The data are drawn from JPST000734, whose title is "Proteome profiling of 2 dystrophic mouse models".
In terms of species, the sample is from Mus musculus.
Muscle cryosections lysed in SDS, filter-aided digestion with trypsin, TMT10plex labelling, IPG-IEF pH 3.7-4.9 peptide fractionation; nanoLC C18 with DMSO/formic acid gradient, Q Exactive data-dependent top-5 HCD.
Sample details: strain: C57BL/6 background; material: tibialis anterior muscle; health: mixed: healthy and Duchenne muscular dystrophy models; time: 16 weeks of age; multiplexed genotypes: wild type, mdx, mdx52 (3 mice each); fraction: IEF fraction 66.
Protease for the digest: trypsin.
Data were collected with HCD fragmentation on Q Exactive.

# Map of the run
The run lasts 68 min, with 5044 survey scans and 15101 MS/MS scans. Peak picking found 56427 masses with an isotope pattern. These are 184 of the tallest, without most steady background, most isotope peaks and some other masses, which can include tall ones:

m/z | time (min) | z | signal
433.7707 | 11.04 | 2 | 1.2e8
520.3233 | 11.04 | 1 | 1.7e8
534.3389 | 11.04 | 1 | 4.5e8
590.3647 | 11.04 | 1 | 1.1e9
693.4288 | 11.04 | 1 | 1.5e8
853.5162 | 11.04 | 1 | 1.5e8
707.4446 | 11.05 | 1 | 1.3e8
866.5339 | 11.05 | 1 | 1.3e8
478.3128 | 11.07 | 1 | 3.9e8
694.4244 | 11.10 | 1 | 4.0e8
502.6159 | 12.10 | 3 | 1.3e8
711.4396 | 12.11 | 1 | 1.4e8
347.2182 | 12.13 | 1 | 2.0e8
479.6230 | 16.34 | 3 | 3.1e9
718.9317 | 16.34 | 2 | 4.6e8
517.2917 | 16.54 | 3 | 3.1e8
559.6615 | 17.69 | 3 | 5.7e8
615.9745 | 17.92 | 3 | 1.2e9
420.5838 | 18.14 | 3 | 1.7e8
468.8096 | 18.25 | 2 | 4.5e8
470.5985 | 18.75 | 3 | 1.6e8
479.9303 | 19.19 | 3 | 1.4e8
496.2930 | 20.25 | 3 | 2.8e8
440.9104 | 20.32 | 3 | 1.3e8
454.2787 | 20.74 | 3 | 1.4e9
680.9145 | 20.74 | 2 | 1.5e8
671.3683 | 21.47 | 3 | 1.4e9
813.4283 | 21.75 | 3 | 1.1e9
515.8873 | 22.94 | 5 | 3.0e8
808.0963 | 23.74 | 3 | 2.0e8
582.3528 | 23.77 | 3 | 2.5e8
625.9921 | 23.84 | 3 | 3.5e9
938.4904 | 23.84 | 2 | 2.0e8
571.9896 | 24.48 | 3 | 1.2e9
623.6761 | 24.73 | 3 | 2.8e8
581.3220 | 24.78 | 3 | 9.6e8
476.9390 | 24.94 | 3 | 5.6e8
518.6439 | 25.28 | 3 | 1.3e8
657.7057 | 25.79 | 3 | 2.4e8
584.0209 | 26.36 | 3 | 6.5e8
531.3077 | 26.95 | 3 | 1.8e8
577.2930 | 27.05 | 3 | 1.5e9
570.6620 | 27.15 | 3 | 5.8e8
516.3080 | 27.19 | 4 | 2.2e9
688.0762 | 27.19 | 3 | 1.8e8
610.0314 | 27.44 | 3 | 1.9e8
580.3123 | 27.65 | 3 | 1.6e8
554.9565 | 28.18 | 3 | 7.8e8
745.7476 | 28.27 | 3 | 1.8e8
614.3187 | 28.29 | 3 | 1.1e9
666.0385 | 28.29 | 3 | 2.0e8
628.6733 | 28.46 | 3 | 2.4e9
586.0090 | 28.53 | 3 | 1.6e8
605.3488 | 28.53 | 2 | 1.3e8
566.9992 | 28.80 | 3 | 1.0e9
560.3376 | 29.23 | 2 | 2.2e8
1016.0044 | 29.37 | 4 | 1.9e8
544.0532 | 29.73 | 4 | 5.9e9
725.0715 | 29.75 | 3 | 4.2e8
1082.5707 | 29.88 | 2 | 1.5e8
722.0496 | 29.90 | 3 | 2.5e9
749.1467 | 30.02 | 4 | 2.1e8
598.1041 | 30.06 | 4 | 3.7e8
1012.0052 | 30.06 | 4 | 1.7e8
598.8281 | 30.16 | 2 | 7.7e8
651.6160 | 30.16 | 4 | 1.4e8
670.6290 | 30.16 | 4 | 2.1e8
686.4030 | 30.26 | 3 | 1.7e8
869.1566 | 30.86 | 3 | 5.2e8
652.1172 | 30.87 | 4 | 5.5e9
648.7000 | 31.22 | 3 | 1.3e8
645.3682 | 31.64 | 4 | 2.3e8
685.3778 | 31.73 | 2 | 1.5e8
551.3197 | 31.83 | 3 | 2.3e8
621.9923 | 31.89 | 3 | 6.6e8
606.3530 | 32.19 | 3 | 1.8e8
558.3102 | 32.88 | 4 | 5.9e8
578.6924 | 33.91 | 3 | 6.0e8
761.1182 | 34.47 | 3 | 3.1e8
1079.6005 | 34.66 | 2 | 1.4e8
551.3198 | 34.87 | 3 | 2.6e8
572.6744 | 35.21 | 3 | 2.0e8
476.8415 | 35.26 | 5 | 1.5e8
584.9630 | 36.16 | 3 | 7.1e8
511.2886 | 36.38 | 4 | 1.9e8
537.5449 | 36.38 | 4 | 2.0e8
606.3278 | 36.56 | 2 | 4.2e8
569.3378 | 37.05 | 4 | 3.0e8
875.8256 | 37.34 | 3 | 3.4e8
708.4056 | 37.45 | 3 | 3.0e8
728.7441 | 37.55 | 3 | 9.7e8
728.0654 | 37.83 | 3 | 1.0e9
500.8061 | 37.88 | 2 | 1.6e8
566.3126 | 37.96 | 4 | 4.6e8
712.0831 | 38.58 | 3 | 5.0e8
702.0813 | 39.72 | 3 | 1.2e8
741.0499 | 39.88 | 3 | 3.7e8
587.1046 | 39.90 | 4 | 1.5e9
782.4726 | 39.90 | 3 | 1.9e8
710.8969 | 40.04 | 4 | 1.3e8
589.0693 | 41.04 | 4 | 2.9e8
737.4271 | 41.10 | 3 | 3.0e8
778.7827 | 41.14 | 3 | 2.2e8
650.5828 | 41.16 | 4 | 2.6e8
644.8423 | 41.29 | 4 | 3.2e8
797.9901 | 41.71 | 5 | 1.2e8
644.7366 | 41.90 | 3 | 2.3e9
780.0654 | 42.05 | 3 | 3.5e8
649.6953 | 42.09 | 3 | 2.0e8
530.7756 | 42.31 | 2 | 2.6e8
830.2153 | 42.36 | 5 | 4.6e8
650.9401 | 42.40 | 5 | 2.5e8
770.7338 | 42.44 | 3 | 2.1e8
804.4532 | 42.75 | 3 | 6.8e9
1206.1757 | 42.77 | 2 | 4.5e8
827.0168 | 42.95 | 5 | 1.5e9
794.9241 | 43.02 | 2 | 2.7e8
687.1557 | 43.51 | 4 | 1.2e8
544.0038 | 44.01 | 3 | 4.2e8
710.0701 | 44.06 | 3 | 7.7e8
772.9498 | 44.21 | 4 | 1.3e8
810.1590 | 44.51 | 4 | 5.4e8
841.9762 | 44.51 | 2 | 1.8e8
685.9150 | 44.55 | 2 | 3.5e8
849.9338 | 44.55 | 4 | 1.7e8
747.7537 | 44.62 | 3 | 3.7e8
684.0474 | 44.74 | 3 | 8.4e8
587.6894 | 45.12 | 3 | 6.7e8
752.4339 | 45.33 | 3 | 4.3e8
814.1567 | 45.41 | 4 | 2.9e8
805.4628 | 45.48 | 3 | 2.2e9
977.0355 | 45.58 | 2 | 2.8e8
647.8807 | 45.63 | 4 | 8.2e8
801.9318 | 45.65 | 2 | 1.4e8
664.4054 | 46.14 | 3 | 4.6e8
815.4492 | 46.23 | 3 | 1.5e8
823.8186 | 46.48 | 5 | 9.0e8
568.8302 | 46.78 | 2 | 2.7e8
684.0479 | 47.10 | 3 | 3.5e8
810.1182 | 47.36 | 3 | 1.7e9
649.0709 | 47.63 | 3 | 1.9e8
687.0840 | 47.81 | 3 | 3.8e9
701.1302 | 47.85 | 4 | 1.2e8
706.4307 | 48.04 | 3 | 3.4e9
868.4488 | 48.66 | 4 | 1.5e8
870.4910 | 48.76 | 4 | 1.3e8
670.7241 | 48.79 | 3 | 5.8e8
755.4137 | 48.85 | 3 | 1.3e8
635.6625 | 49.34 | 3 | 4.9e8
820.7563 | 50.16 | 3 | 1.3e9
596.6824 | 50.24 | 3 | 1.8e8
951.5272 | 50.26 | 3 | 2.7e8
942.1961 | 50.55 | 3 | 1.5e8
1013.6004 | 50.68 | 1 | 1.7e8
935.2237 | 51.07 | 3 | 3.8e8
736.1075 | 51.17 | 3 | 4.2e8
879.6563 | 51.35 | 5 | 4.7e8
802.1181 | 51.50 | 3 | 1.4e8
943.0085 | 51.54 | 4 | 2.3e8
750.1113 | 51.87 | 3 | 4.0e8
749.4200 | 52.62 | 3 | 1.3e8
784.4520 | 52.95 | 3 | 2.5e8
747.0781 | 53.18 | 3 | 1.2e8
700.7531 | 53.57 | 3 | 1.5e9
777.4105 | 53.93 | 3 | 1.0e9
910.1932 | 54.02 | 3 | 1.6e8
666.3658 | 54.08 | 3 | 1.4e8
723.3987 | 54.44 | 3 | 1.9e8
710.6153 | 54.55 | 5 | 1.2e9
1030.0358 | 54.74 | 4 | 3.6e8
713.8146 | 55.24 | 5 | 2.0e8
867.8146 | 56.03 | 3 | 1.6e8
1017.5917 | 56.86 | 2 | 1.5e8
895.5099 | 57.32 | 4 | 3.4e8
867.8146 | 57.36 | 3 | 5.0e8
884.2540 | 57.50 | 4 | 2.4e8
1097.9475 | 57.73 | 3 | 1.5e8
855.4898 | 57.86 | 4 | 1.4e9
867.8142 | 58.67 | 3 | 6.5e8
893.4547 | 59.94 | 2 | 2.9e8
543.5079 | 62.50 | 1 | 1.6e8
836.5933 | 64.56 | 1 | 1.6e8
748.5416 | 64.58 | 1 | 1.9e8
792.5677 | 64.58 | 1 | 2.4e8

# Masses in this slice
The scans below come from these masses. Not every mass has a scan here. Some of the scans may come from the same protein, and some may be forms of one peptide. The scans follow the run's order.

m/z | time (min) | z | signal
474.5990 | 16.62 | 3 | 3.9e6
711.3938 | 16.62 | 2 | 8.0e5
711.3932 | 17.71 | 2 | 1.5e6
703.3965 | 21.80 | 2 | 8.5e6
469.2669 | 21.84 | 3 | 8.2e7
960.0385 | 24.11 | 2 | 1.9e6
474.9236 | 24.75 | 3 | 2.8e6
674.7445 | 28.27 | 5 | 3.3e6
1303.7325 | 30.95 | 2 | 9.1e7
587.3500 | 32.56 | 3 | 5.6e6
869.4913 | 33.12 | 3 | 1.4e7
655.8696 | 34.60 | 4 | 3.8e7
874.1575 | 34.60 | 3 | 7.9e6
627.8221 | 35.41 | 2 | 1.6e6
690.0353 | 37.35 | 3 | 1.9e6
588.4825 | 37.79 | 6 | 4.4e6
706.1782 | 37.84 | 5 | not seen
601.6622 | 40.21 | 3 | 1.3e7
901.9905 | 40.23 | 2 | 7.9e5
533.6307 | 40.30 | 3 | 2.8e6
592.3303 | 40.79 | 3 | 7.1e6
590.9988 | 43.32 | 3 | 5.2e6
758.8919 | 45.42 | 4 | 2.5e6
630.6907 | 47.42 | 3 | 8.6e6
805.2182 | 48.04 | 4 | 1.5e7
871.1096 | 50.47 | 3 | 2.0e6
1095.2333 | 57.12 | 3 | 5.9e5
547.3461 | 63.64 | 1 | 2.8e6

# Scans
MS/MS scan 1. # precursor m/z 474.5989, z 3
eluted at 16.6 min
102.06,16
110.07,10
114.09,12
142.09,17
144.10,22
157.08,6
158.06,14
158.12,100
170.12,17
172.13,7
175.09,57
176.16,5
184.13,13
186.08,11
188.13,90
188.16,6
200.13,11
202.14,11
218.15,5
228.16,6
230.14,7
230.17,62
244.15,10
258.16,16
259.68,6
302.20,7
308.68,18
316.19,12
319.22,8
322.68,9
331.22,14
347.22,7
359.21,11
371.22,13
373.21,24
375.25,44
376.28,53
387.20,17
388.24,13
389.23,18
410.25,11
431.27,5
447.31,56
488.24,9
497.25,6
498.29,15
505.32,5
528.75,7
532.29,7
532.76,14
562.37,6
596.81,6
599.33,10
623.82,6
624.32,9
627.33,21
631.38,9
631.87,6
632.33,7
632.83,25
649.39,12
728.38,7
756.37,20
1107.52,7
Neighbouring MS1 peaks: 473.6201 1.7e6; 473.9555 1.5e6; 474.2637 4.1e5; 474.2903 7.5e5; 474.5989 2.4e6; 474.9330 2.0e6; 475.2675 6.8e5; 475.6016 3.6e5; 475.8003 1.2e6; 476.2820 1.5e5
Fragment annotation:
102.06	immonium E
230.17	intact tag
258.16	b2++
322.68	b3++
331.22	a1
359.21	b1
376.28	y1
387.20	b4++
447.31	y2
488.24	b5++
498.29	b2-NH3
532.29	y6++
627.33	b3-NH3
631.38	y3-H2O
649.39	y3
756.37	b4-NH3
Best candidate: (+229.16)-EREEW(+15.99)AK(+229.16) [probable]

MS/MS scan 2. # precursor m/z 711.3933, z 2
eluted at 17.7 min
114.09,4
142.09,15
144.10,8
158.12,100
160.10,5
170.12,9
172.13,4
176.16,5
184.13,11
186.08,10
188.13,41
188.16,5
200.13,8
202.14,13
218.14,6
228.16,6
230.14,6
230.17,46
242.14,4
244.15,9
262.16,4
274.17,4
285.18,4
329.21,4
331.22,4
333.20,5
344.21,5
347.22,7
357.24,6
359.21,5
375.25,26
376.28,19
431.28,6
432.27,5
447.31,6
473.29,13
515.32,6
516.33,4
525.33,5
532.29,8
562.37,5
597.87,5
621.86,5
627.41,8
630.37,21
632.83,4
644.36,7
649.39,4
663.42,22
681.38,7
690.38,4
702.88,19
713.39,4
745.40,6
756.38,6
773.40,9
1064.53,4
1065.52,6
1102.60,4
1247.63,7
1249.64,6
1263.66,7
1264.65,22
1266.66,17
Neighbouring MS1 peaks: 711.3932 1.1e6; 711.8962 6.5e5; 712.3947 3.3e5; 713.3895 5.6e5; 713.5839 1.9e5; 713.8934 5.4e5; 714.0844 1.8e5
Fragment annotation:
230.17	intact tag
331.22	a1
359.21	b1
376.28	y1
447.31	y2
515.32	b2
532.29	y6++
644.36	b3
649.39	y3
702.88	precursor-NH3++
745.40	a4
756.38	b4-NH3
773.40	b4
Best candidate: (+229.16)-EREEW(+15.99)AK(+229.16) [possible]

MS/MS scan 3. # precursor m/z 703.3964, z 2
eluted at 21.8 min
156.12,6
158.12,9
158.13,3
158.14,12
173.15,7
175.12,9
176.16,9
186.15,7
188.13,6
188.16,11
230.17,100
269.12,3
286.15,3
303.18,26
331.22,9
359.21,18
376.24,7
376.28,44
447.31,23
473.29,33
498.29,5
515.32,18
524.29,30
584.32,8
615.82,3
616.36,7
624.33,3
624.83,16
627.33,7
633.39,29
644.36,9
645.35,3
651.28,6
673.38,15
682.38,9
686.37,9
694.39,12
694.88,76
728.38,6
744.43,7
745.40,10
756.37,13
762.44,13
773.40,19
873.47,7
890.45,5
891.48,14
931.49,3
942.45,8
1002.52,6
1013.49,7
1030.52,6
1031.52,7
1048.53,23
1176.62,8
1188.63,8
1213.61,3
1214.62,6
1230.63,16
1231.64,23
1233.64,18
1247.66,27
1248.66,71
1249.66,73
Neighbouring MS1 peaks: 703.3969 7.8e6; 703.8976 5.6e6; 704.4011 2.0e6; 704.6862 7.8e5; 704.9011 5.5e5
Compared with scan 1, the neutral mass is about 16.00 Da lighter. The peaks in common include scan 1's b1, y1 and y2. Shifted by that mass, divided by the ion's charge: scan 1's y3 to 633.39, y6++ to 524.29.
Fragment annotation:
230.17	intact tag
331.22	a1
359.21	b1
376.28	y1
447.31	y2
498.29	b2-NH3
515.32	b2
524.29	y6++
616.36	a3
627.33	b3-NH3
633.39	y3
644.36	b3
694.39	precursor-H2O++
694.88	precursor-NH3++
744.43	y4-H2O
745.40	a4
756.37	b4-NH3
762.44	y4
773.40	b4
873.47	y5-H2O
891.48	y5
942.45	b5-NH3
1002.52	a6
1013.49	b6-NH3
1030.52	b6
1031.52	b6 isotope
Best candidate: (+229.16)-EREEWAK(+229.16) [confident]

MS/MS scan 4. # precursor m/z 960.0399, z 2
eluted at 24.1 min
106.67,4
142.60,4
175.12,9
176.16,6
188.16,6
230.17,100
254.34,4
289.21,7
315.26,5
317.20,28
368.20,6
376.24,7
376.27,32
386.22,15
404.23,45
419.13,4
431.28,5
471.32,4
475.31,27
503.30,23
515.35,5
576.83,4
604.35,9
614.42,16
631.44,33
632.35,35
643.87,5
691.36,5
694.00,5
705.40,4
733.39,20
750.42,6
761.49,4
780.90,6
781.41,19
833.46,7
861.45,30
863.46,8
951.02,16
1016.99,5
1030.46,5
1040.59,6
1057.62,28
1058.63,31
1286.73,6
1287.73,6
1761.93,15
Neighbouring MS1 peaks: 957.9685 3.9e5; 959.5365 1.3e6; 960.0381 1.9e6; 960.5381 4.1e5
Fragment annotation:
230.17	intact tag
289.21	a1
317.20	b1
376.24	a2
376.27	y1
386.22	b2-H2O
404.23	b2
475.31	a3
503.30	b3
515.35	y2-NH3
604.35	a4
614.42	y3-NH3
631.44	y3
632.35	b4
643.87	y9++
705.40	a5
733.39	b5
833.46	a6
861.45	b6
951.02	precursor-NH3++
1040.59	y7-NH3
1057.62	y7
1058.63	y7 isotope
1286.73	y9
1287.73	y9 isotope
Best candidate: (+229.16)-SSVETQPAEEVRK(+229.16) via the M+1 peak [confident]

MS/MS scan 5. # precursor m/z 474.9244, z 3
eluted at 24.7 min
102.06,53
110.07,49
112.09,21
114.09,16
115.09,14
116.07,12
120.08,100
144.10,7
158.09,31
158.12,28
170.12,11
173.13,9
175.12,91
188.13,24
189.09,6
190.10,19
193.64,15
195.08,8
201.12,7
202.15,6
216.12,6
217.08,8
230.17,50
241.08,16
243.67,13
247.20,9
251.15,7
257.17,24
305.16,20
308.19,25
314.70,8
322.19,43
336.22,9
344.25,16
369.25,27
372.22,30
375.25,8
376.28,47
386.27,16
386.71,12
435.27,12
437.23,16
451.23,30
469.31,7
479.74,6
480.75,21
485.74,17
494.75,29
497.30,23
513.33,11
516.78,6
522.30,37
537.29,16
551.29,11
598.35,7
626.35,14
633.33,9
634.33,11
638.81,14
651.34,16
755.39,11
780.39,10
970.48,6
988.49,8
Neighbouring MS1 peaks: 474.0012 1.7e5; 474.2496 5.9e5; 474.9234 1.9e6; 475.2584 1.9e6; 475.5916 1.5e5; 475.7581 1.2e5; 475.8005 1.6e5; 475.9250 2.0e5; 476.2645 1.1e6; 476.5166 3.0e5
Fragment annotation:
102.06	immonium E
112.09	immonium R-NH3
120.08	immonium F
158.09	y1-NH3
173.13	int. SL-CO
175.12	y1
189.09	int. ES-CO
193.64	b1++
201.12	int. SL
217.08	int. ES
230.17	intact tag
305.16	y2-NH3
322.19	y2
386.27	b1
386.71	b4++
435.27	y3
451.23	b5++
485.74	b6-H2O++
494.75	b6++
497.30	b2-NH3
522.30	y4
551.29	b7++
626.35	b3-NH3
634.33	y5-NH3
651.34	y5
755.39	b4-NH3
780.39	y6
970.48	b6-H2O
988.49	b6
Best candidate: (+229.16)-RQEEESLFR [confident]

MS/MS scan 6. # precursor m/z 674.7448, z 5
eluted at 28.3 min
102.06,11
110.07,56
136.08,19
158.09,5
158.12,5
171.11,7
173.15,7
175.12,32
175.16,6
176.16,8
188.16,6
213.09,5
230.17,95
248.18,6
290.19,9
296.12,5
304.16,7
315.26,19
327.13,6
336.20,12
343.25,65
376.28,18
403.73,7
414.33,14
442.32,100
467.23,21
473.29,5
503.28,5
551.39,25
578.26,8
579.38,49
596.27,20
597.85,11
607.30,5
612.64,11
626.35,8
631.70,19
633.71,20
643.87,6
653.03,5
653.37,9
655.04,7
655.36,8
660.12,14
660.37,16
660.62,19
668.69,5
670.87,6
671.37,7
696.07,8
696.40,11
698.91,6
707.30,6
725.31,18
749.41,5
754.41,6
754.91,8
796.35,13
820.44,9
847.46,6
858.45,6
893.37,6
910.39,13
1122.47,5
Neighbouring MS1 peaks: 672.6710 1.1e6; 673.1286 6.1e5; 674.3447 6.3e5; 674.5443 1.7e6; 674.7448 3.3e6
Fragment annotation:
102.06	immonium E
110.07	immonium H
136.08	immonium Y
158.09	y1-NH3
175.12	y1
213.09	int. PD
230.17	intact tag
290.19	b3++
304.16	y2
315.26	a1
327.13	int. PDN
343.25	b1
414.33	a2
442.32	b2
467.23	y3
473.29	int. DK(+229.16)
551.39	a3
578.26	y4-H2O
579.38	b3
596.27	y4
696.07	b12+++
696.40	b12+++ isotope
707.30	y5-H2O
725.31	y5
749.41	b13+++
796.35	y6
893.37	y7-NH3
910.39	y7
1122.47	y9
Best candidate: (+229.16)-LVHPTDK(+229.16)YSNK(+229.16)DC(+57.02)PDNAEEYER via the M+2 peak [confident]

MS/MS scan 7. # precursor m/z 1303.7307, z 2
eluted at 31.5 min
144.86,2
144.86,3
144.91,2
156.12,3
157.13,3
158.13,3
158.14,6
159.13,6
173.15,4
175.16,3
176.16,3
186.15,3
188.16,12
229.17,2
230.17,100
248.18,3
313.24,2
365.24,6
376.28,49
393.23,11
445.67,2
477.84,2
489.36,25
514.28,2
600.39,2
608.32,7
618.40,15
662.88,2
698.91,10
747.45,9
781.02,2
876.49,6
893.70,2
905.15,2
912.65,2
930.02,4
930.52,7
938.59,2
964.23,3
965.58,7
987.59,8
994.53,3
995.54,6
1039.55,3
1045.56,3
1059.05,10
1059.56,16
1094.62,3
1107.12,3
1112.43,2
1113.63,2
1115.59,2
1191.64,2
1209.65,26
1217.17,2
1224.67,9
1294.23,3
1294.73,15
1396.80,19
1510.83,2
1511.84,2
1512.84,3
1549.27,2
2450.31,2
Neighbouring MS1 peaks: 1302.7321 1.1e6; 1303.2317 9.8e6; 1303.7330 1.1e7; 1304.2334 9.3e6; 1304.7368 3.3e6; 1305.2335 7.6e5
Fragment annotation:
230.17	intact tag
365.24	a1
376.28	y1
393.23	b1
489.36	y2
600.39	y3-H2O
608.32	b3
618.40	y3
698.91	y7++
747.45	y4
876.49	y5
930.02	b9++
930.52	b9++ isotope
965.58	b4
994.53	b10++
1039.55	y6
1059.05	b11++
1059.56	b11++ isotope
1094.62	b5
1107.12	y12++
1115.59	b12++
1191.64	b6-H2O
1209.65	b6
1294.23	precursor-H2O++
1294.73	precursor-NH3++
1396.80	y7
1511.84	y8
1512.84	y8 isotope
Best candidate: (+229.16)-YSQK(+229.16)EDK(+229.16)YEEEIK(+229.16) via the M+1 peak [probable]

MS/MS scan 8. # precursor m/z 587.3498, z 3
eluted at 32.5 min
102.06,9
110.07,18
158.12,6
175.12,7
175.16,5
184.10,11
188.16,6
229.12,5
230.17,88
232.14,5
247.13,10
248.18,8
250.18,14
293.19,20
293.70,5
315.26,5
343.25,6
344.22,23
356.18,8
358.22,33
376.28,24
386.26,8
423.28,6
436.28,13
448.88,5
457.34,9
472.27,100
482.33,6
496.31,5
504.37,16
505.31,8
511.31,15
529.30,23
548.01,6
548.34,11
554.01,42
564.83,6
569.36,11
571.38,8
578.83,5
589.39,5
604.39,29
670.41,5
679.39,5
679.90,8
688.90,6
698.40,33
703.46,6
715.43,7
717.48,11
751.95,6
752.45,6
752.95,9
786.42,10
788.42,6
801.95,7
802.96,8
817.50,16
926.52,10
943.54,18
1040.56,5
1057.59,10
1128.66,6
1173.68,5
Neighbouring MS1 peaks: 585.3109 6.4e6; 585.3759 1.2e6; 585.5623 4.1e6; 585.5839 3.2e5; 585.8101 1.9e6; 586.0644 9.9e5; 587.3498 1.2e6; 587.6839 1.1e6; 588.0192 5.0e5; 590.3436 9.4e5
Fragment annotation:
102.06	immonium E
229.12	int. ID
230.17	intact tag
250.18	b2++
293.70	b3++
315.26	a1
343.25	b1
358.22	b4++
376.28	y1
472.27	b6++
482.33	b2-NH3
529.30	b7++
569.36	b3-NH3
578.83	b8++
604.39	y2
698.40	b4-NH3
703.46	y3
715.43	b4
817.50	y4
926.52	b6-NH3
943.54	b6
1040.56	b7-NH3
1057.59	b7
Best candidate: (+229.16)-LRSEIDNVK(+100.02)K(+229.16) [probable]

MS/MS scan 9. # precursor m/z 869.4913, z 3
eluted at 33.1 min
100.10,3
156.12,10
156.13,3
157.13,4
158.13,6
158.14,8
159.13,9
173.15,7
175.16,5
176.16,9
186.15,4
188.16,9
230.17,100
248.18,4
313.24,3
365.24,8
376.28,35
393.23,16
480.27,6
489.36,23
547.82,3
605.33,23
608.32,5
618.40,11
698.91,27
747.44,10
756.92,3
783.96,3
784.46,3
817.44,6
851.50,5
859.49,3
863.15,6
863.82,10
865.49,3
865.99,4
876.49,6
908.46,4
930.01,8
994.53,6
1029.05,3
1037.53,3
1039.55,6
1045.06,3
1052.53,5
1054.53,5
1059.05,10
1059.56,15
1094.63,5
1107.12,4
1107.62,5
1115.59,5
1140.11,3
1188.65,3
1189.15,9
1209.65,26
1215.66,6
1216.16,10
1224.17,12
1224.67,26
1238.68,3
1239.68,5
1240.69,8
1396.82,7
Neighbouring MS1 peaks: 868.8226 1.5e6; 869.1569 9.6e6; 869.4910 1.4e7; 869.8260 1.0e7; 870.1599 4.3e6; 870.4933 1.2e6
Fragment annotation:
230.17	intact tag
365.24	a1
376.28	y1
393.23	b1
480.27	b2
489.36	y2
547.82	b5++
605.33	b6++
608.32	b3
618.40	y3
698.91	y7++
747.44	y4
783.96	b7++
784.46	b7++ isotope
863.15	precursor-H2O+++
865.49	b8++
865.99	b8++ isotope
876.49	y5
930.01	b9++
994.53	b10++
1039.55	y6
1059.05	b11++
1059.56	b11++ isotope
1094.63	b5
1107.12	y12++
1107.62	y12++ isotope
1115.59	b12++
1209.65	b6
1396.82	y7
Best candidate: (+229.16)-YSQK(+229.16)EDK(+229.16)YEEEIK(+229.16) via the M+1 peak [probable]

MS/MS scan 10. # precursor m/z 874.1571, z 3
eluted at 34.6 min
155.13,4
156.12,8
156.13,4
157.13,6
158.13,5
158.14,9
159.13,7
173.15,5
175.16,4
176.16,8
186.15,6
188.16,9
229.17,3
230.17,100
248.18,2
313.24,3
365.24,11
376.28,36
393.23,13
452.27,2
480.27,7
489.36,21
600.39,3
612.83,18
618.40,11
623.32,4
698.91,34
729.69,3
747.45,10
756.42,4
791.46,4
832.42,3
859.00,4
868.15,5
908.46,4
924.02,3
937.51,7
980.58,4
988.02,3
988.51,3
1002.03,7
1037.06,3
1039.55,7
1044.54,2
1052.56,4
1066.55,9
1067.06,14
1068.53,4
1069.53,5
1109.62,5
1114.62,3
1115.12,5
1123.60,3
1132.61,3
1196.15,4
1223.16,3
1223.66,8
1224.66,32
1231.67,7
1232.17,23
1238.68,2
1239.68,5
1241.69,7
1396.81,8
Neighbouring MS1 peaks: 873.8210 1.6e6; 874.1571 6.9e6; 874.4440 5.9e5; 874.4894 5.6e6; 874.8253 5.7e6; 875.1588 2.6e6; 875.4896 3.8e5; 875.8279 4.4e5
Fragment annotation:
230.17	intact tag
365.24	a1
376.28	y1
393.23	b1
452.27	a2
480.27	b2
489.36	y2
600.39	y3-H2O
612.83	b6++
618.40	y3
623.32	b3
698.91	y7++
747.45	y4
756.42	y8++
791.46	b7++
868.15	precursor-H2O+++
937.51	b9++
980.58	b4
1002.03	b10++
1039.55	y6
1066.55	b11++
1067.06	b11++ isotope
1109.62	b5
1114.62	y12++
1115.12	y12++ isotope
1224.66	b6
1396.81	y7
Best candidate: (+229.16)-YSE(+14.02)K(+229.16)EDK(+229.16)YEEEIK(+229.16) [probable]

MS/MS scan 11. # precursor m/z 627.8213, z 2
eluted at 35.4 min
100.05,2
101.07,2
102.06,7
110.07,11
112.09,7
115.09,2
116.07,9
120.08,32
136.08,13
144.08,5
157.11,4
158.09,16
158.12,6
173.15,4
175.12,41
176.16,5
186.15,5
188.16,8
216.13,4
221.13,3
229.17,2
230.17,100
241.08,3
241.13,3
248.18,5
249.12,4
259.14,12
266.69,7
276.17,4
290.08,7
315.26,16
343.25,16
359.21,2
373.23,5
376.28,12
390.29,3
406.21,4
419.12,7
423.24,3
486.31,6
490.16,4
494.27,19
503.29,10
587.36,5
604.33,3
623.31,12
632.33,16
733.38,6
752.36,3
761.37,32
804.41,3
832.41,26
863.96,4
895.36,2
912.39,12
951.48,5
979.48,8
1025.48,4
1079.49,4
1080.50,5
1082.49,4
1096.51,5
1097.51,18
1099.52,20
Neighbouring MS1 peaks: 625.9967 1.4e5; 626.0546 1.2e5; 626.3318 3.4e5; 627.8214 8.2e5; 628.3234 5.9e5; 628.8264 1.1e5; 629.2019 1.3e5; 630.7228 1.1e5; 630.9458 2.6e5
Fragment annotation:
102.06	immonium E
112.09	immonium R-NH3
120.08	immonium F
157.11	y1-H2O
158.09	y1-NH3
175.12	y1
221.13	int. FT-CO
230.17	intact tag
249.12	int. FT
259.14	y2-NH3
276.17	y2
290.08	int. C(+57.02)E
315.26	a1
343.25	b1
406.21	y3-NH3
419.12	int. C(+57.02)EE
423.24	y3
490.16	int. C(+57.02)EEA
494.27	y4
503.29	b2
604.33	a3
623.31	y5
632.33	b3
733.38	a4
752.36	y6
761.37	b4
804.41	a5
832.41	b5
895.36	y7-NH3
912.39	y7
951.48	a6
979.48	b6
Best candidate: (+229.16)-IC(+57.02)EEAFTR [confident]

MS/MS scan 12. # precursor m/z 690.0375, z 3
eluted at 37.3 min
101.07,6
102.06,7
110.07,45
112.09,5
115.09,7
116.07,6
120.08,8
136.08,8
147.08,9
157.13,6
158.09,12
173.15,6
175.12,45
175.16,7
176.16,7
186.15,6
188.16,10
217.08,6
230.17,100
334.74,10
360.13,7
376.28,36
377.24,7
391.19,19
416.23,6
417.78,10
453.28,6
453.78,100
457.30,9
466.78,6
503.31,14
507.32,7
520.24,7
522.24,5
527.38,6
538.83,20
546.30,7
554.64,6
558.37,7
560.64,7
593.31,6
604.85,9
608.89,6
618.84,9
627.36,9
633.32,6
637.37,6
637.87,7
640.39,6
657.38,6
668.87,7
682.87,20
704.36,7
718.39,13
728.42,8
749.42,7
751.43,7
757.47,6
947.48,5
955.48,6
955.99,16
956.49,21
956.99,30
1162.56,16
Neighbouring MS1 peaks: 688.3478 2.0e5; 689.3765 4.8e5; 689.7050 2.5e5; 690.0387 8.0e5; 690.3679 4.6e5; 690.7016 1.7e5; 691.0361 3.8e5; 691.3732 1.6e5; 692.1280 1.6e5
Fragment annotation:
101.07	immonium Q
102.06	immonium E
112.09	immonium R-NH3
120.08	immonium F
158.09	y1-NH3
175.12	y1
230.17	intact tag
360.13	int. AC(+57.02)Q
377.24	b1
391.19	y3
453.78	b4++
503.31	b5++
520.24	y4
538.83	b6++
618.84	b7++
633.32	y5
682.87	b8++
704.36	y6
718.39	b9++
1162.56	y10
Best candidate: (+229.16)-FK(+229.16)GDVAC(+57.02)QALESER [confident]

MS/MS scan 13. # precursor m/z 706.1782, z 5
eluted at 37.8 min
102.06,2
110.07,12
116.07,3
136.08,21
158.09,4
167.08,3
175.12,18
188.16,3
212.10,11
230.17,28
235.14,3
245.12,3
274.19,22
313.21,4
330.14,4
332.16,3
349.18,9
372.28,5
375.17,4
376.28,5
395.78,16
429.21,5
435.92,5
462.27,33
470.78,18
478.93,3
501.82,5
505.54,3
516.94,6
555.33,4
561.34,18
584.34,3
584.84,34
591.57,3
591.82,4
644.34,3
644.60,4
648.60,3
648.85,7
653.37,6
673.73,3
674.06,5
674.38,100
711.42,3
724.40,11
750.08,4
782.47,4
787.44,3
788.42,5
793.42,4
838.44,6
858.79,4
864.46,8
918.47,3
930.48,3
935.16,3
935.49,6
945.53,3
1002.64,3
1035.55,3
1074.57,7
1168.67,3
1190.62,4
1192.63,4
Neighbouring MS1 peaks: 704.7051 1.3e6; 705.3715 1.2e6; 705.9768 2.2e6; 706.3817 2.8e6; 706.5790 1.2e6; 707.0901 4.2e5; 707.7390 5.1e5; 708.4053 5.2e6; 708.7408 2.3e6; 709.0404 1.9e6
Fragment annotation:
102.06	immonium E
110.07	immonium H
136.08	immonium Y
158.09	y1-NH3
175.12	y1
212.10	int. PN
230.17	intact tag
245.12	y2-NH3
332.16	y3-NH3
349.18	y3
375.17	int. PNY
435.92	b7+++
462.27	y4
470.78	b4++
478.93	b8+++
516.94	b9+++
561.34	y5
584.84	b6++
653.37	b7++
673.73	b11+++
674.06	b11+++ isotope
724.40	y6
750.08	b14+++
788.42	b15+++
838.44	y7
864.46	b17+++
918.47	y8-NH3
935.49	y8
1168.67	b6
Best candidate: (+229.16)-HK(+229.16)TDLN(+0.98)HENLK(+229.16)GGDDLDPNYVLSSR via the M+1 peak [probable]

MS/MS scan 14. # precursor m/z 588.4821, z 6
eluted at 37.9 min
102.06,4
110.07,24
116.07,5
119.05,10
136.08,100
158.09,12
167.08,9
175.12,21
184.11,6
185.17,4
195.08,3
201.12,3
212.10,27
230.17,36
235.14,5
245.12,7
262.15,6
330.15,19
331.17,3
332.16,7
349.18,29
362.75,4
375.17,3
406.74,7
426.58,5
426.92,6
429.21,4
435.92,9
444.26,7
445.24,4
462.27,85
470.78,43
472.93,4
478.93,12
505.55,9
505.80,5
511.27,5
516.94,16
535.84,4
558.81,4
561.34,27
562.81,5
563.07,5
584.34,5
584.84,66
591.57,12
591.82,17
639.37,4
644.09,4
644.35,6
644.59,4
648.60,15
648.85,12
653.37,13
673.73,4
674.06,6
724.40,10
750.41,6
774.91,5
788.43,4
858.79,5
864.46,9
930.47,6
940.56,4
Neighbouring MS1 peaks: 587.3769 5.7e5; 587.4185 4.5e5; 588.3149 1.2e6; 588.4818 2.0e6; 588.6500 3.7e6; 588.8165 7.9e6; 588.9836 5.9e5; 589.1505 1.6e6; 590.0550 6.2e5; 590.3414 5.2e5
Fragment annotation:
102.06	immonium E
110.07	immonium H
136.08	immonium Y
158.09	y1-NH3
175.12	y1
184.11	int. PN-CO
201.12	int. LS
212.10	int. PN
230.17	intact tag
245.12	y2-NH3
262.15	y2
331.17	y3-H2O
332.16	y3-NH3
349.18	y3
362.75	b2++
375.17	int. PNY
435.92	b7+++
444.26	y4-H2O
445.24	y4-NH3
462.27	y4
470.78	b4++
478.93	b8+++
516.94	b9+++
561.34	y5
584.84	b6++
653.37	b7++
673.73	b11+++
674.06	b11+++ isotope
724.40	y6
774.91	b9++
788.43	b15+++
864.46	b17+++
940.56	b4
Best candidate: (+229.16)-HK(+229.16)TDLN(+0.98)HENLK(+229.16)GGDDLDPNYVLSSR [probable]

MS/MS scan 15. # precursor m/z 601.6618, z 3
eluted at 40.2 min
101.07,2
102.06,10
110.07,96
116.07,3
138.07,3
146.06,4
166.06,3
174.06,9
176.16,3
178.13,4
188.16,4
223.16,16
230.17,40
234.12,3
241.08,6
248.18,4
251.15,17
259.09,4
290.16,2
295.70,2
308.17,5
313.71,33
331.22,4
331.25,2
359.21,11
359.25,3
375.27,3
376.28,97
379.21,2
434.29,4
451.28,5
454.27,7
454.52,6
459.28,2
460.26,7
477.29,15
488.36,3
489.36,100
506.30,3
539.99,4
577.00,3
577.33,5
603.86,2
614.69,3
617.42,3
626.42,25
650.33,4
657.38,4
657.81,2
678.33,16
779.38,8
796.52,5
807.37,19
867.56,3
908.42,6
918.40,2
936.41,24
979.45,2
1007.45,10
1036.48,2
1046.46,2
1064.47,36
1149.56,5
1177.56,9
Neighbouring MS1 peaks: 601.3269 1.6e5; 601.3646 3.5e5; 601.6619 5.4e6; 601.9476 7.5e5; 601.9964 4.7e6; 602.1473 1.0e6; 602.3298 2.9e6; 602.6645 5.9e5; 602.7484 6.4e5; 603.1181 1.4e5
Fragment annotation:
102.06	immonium E
110.07	immonium H
223.16	int. LH-CO
230.17	intact tag
241.08	int. EE-H2O
251.15	int. LH
259.09	int. EE
308.17	int. GLH
313.71	y3++
331.22	a1
359.21	b1
359.25	y1-NH3
376.28	y1
379.21	int. AGLH
434.29	y6++
460.26	b2
489.36	y2
626.42	y3
650.33	a3
657.81	b9++
678.33	b3
779.38	a4
796.52	y5
807.37	b4
867.56	y6
908.42	a5
918.40	b5-H2O
936.41	b5
979.45	a6
1007.45	b6
1036.48	a7
1046.46	b7-H2O
1064.47	b7
1149.56	a8
1177.56	b8
Best candidate: (+229.16)-ETW(+31.99)EEAGLHLK(+229.16) [probable]

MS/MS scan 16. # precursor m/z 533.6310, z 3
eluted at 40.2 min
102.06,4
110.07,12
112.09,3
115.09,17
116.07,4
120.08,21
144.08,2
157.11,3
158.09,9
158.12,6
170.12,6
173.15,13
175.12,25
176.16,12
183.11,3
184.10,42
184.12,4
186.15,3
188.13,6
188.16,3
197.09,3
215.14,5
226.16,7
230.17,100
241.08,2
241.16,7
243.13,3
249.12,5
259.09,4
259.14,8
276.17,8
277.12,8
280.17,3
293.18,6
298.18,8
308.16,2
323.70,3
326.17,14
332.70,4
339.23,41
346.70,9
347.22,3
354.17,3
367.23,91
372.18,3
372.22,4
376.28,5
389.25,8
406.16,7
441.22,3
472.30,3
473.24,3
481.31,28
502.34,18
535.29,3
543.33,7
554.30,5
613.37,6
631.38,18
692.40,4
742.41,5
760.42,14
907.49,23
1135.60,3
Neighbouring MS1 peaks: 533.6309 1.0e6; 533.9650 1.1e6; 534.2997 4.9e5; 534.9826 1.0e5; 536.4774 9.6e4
Fragment annotation:
102.06	immonium E
110.07	immonium H
112.09	immonium R-NH3
120.08	immonium F
157.11	y1-H2O
158.09	y1-NH3
175.12	y1
184.12	b1++
215.14	int. LT
230.17	intact tag
241.08	int. EE-H2O
243.13	int. EI
249.12	int. FE-CO
259.09	int. EE
259.14	y2-NH3
276.17	y2
277.12	int. FE
298.18	int. PK(+100.02)-CO
326.17	int. PK(+100.02)
339.23	a1
346.70	b3++
354.17	int. EEI-H2O
367.23	b1
372.18	int. EEI
372.22	y3-NH3
389.25	y3
406.16	int. FEE
473.24	int. PK(+100.02)F
502.34	y4
613.37	y5-H2O
631.38	y5
692.40	b3
742.41	y6-H2O
760.42	y6
907.49	y7
1135.60	y8
Best candidate: (+229.16)-HPK(+100.02)FEEILTR [probable]

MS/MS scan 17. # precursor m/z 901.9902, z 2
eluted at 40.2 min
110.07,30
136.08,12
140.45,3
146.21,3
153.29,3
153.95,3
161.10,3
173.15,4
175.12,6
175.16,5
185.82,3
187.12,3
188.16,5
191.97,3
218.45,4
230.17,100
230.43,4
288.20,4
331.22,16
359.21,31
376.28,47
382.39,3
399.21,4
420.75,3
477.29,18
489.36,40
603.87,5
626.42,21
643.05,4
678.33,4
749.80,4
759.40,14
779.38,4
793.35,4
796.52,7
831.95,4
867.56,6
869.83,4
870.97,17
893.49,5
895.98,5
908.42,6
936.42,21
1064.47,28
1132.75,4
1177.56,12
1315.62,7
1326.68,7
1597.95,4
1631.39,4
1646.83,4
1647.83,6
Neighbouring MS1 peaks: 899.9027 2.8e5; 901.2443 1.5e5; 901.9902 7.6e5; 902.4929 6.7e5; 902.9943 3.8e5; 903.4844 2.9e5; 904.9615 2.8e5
The same neutral mass as scan 15, at another charge and at about the same time. Recurring here: scan 15's b5, b7, b8, y1, y2, y3, y5 and y6.
Fragment annotation:
110.07	immonium H
230.17	intact tag
331.22	a1
359.21	b1
376.28	y1
489.36	y2
626.42	y3
678.33	b3
796.52	y5
867.56	y6
908.42	a5
936.42	b5
1064.47	b7
1177.56	b8
Best candidate: (+229.16)-ETW(+31.99)EEAGLHLK(+229.16) [probable]

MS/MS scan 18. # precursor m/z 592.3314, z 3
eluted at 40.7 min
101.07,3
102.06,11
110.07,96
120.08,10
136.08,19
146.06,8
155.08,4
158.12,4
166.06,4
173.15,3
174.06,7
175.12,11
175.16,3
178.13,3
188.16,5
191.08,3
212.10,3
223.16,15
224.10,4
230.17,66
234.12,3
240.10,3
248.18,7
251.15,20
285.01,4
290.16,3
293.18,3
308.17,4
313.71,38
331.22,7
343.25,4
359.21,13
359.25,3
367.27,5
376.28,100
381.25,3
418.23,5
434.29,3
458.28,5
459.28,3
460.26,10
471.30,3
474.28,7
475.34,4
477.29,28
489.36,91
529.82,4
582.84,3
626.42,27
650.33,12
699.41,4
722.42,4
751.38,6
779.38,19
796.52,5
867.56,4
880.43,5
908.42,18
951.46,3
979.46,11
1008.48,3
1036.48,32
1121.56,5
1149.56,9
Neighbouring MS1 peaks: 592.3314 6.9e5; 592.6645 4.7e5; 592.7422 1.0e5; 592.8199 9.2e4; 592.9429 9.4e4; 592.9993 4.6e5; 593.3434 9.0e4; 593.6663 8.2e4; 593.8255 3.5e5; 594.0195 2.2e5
Relative to scan 15, the neutral mass is about 27.99 Da lighter. The peaks in common include that scan's b2, y1, y2, y3, y3++, y5, y6 and y6++. Moved by the same mass: that scan's b3 to 650.33, b4 to 779.38, b5 to 908.42, b6 to 979.46, b7 to 1036.48.
Fragment annotation:
102.06	immonium E
110.07	immonium H
223.16	int. LH-CO
230.17	intact tag
251.15	int. LH
308.17	int. GLH
313.71	y3++
331.22	a1
359.21	b1
359.25	y1-NH3
376.28	y1
434.29	y6++
460.26	b2
489.36	y2
626.42	y3
650.33	b3
751.38	a4
779.38	b4
796.52	y5
867.56	y6
880.43	a5
908.42	b5
951.46	a6
979.46	b6
1008.48	a7
1036.48	b7
1121.56	a8
1149.56	b8
Best candidate: (+229.16)-ETW(+3.99)EEAGLHLK(+229.16) [probable]

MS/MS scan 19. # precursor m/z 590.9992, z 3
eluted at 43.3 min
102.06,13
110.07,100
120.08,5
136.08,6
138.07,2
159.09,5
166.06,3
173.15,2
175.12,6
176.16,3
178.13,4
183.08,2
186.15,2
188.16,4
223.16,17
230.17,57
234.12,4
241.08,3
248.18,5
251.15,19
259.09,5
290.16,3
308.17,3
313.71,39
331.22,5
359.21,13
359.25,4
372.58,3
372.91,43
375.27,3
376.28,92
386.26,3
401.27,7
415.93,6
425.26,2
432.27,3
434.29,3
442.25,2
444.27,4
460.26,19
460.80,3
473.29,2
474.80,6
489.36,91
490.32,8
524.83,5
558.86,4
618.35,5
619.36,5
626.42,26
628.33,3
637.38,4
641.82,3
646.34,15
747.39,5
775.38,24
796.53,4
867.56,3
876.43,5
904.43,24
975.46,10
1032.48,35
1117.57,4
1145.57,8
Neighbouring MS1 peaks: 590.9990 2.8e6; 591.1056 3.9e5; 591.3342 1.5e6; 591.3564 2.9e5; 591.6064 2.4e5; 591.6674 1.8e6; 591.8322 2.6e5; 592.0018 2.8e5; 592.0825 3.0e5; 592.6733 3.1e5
Compared with scan 18, this peptide measures about 4.00 Da lighter. The peaks in common include that scan's b2, y1, y2, y3, y3++, y5, y6 and y6++. Shifted by that mass: scan 18's b3 to 646.34, b4 to 775.38, b5 to 904.43, b6 to 975.46, b7 to 1032.48.
Fragment annotation:
102.06	immonium E
110.07	immonium H
159.09	immonium W
223.16	int. LH-CO
230.17	intact tag
241.08	int. EE-H2O
251.15	int. LH
259.09	int. EE
308.17	int. GLH
313.71	y3++
331.22	a1
359.21	b1
359.25	y1-NH3
376.28	y1
432.27	a2
434.29	y6++
442.25	b2-H2O
460.26	b2
489.36	y2
618.35	a3
626.42	y3
628.33	b3-H2O
641.82	b9++
646.34	b3
747.39	a4
775.38	b4
796.53	y5
867.56	y6
876.43	a5
904.43	b5
975.46	b6
1032.48	b7
1117.57	a8
1145.57	b8
Best candidate: (+229.16)-ETWEEAGLHLK(+229.16) [confident]

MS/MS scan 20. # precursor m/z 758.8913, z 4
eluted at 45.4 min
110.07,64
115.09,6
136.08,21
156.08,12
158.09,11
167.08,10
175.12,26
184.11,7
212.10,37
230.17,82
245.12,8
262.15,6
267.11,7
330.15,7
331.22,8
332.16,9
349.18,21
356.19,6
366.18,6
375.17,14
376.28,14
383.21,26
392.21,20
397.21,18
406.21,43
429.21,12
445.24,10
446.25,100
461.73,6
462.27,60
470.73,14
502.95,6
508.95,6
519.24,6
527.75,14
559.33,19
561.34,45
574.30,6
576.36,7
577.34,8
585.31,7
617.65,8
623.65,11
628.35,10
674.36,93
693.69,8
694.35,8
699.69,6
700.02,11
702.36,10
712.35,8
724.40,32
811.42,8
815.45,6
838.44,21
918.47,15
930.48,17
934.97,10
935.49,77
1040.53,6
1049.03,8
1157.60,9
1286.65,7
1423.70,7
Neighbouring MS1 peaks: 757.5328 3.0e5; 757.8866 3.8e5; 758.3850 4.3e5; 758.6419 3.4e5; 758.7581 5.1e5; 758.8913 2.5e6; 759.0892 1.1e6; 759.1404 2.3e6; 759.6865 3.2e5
Fragment annotation:
110.07	immonium H
136.08	immonium Y
158.09	y1-NH3
175.12	y1
184.11	int. PN-CO
212.10	int. PN
230.17	intact tag
245.12	y2-NH3
262.15	y2
267.11	int. HE
331.22	b1
332.16	y3-NH3
349.18	y3
366.18	int. LN(+0.98)H
375.17	int. PNY
397.21	b5-H2O++
406.21	b5++
445.24	y4-NH3
446.25	b2
461.73	b6-H2O++
462.27	y4
470.73	b6++
508.95	b9+++
519.24	b7-NH3++
527.75	b7++
559.33	b3
561.34	y5
585.31	b12+++
623.65	b13+++
674.36	b4
699.69	b15+++
700.02	b15+++ isotope
724.40	y6
811.42	b5
838.44	y7
918.47	y8-NH3
934.97	b13++
935.49	y8
1049.03	b15++
Best candidate: (+229.16)-TDLN(+0.98)HENLK(+229.16)GGDDLDPNYVLSSR via the M+1 peak [probable]

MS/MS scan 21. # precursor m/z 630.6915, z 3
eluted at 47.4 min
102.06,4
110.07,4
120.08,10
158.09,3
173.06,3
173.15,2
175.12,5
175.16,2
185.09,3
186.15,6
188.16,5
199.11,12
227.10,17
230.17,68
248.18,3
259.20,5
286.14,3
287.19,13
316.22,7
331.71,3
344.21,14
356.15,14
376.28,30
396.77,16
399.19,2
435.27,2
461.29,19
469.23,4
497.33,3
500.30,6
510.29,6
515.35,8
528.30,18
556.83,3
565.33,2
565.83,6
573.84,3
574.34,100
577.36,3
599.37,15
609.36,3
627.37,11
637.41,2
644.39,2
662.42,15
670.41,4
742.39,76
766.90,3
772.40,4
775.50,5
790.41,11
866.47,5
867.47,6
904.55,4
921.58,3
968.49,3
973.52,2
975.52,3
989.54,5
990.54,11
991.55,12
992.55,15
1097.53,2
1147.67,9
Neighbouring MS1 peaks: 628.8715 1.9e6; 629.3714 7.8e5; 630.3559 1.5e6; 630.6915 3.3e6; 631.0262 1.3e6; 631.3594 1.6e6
Fragment annotation:
102.06	immonium E
120.08	immonium F
185.09	int. PS
199.11	int. PE-CO
227.10	int. PE
230.17	intact tag
259.20	a1
287.19	b1
316.22	a2
331.71	y3-NH3++
344.21	b2
356.15	int. PEE
376.28	y1
396.77	y4++
399.19	int. PSVD
461.29	y5++
469.23	int. PEEL
500.30	a4
510.29	b4-H2O
515.35	y2-NH3
528.30	b4
565.33	y7-H2O++
565.83	y7-NH3++
574.34	y7++
599.37	a5
609.36	b5-H2O
627.37	b5
662.42	y3-NH3
742.39	b6
772.40	int. PEELFR
775.50	y4-NH3
904.55	y5-NH3
921.58	y5
968.49	b8
1097.53	b9
1147.67	y7
Best candidate: (+229.16)-GGPSVDPEELFRK(+229.16) via the M+1 peak [confident]

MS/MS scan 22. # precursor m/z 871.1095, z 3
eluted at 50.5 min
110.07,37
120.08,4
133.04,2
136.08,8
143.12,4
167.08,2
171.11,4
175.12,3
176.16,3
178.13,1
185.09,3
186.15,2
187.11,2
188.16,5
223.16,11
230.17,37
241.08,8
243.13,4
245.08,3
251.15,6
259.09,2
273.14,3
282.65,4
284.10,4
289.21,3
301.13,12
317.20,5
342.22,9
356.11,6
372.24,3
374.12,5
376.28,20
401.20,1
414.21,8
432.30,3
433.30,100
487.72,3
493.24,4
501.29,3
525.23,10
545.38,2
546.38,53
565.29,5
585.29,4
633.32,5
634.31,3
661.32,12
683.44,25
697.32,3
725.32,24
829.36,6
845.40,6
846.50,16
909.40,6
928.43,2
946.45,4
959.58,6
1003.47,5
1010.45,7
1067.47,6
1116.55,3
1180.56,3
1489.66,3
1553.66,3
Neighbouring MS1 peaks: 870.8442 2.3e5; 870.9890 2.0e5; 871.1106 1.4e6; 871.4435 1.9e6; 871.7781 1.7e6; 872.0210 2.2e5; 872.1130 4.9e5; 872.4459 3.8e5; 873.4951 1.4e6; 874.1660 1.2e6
Fragment annotation: none made
Best candidate: unidentified

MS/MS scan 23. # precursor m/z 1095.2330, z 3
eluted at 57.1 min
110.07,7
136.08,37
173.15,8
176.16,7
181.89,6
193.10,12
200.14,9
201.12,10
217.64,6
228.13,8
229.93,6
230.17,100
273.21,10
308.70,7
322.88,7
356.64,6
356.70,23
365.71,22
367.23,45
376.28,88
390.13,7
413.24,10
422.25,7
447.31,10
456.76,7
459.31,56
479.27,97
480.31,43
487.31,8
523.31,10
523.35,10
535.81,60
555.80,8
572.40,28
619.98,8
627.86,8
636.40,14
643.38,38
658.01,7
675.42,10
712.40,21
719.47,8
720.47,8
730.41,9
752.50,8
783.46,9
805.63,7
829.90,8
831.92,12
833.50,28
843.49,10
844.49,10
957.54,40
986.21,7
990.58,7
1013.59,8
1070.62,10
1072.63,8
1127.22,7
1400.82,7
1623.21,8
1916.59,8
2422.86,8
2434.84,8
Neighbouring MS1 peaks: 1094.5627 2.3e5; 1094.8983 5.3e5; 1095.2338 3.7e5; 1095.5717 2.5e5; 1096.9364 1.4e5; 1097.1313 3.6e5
Fragment annotation:
110.07	immonium H
136.08	immonium Y
200.14	int. LN-CO
201.12	int. SL
228.13	int. LN
230.17	intact tag
356.70	b4-H2O++
365.71	b4++
367.23	b1
376.28	y1
413.24	b5-H2O++
422.25	b5++
459.31	y2-CH4SO
479.27	b6++
480.31	b2
523.31	y2
535.81	b7++
572.40	y3-CH4SO
636.40	y3
643.38	b3
712.40	b4-H2O
719.47	y4-CH4SO
720.47	y4-CH4SO isotope
730.41	b4
783.46	y4
833.50	y5-CH4SO
843.49	b5
844.49	b5 isotope
957.54	b6
1070.62	b7
Best candidate: (+229.16)-HLYSLNLLSTEGSGYEYDINFLM(+15.99)K(+229.16) via the M+2 peak [likely]; alternatively (+229.16)-HLYSLNLLSTEGSGYEYDIN(+0.98)FLM(+15.99)K(+229.16) via the M+1 peak [unlikely]
Either deamidation, or the instrument picked a heavier isotope.

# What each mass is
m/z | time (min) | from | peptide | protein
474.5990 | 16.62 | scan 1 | (+229.16)-EREEW(+15.99)AK(+229.16) | Uqcrb
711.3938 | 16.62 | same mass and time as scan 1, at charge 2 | (+229.16)-EREEW(+15.99)AK(+229.16) | Uqcrb
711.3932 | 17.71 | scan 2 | (+229.16)-EREEW(+15.99)AK(+229.16) (only a guess) | Uqcrb, if the peptide is right
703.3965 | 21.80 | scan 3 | (+229.16)-EREEWAK(+229.16) | Uqcrb
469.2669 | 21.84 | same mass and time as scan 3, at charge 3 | (+229.16)-EREEWAK(+229.16) | Uqcrb
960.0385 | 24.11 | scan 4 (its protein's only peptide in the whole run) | (+229.16)-SSVETQPAEEVRK(+229.16) via the M+1 peak | Epb41l2 (rests on one peptide)
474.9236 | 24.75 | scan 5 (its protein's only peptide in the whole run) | (+229.16)-RQEEESLFR | Kif16b (rests on one peptide)
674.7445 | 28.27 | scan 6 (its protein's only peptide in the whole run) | (+229.16)-LVHPTDK(+229.16)YSNK(+229.16)DC(+57.02)PDNAEEYER via the M+2 peak | Cyfip1 (rests on one peptide)
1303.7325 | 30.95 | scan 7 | (+229.16)-YSQK(+229.16)EDK(+229.16)YEEEIK(+229.16) via the M+1 peak | Tpm1 (or a close relative)
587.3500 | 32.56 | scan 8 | (+229.16)-LRSEIDNVK(+100.02)K(+229.16) | KRT1 of Homo sapiens (or a close relative), a contaminant
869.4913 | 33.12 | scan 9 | (+229.16)-YSQK(+229.16)EDK(+229.16)YEEEIK(+229.16) via the M+1 peak | Tpm1 (or a close relative)
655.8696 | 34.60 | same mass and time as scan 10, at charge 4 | (+229.16)-YSE(+14.02)K(+229.16)EDK(+229.16)YEEEIK(+229.16) | Tpm4
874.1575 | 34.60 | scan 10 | (+229.16)-YSE(+14.02)K(+229.16)EDK(+229.16)YEEEIK(+229.16) | Tpm4
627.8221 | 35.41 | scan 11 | (+229.16)-IC(+57.02)EEAFTR | Ogdh
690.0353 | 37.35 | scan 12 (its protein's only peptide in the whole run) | (+229.16)-FK(+229.16)GDVAC(+57.02)QALESER | Myo18b (rests on one peptide)
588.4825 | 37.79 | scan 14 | (+229.16)-HK(+229.16)TDLN(+0.98)HENLK(+229.16)GGDDLDPNYVLSSR | Ckm
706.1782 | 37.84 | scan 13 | (+229.16)-HK(+229.16)TDLN(+0.98)HENLK(+229.16)GGDDLDPNYVLSSR via the M+1 peak | Ckm
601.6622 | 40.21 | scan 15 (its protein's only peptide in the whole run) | (+229.16)-ETW(+31.99)EEAGLHLK(+229.16) | Nudt15 (rests on one peptide)
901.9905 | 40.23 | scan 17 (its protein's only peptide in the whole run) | (+229.16)-ETW(+31.99)EEAGLHLK(+229.16) | Nudt15 (rests on one peptide)
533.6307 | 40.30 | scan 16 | (+229.16)-HPK(+100.02)FEEILTR | Ckm
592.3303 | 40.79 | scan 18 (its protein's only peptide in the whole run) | (+229.16)-ETW(+3.99)EEAGLHLK(+229.16) | Nudt15 (rests on one peptide)
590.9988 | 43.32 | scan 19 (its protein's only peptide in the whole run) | (+229.16)-ETWEEAGLHLK(+229.16) | Nudt15 (rests on one peptide)
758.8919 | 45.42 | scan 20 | (+229.16)-TDLN(+0.98)HENLK(+229.16)GGDDLDPNYVLSSR via the M+1 peak | Ckm
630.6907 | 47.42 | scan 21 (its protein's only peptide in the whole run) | (+229.16)-GGPSVDPEELFRK(+229.16) via the M+1 peak | Dnaja3 (rests on one peptide)
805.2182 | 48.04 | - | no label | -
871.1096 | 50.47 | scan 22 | no label | -
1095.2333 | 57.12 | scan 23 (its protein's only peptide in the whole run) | (+229.16)-HLYSLNLLSTEGSGYEYDINFLM(+15.99)K(+229.16) via the M+2 peak (uncertain) | Ace (rests on one peptide)
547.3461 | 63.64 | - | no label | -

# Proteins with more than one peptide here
- Scans 13, 14, 16 and 20: 3 peptides of Creatine kinase M-type (Ckm, P07310). These scans cover residues 106-130 and 305-314 of its 381 residues.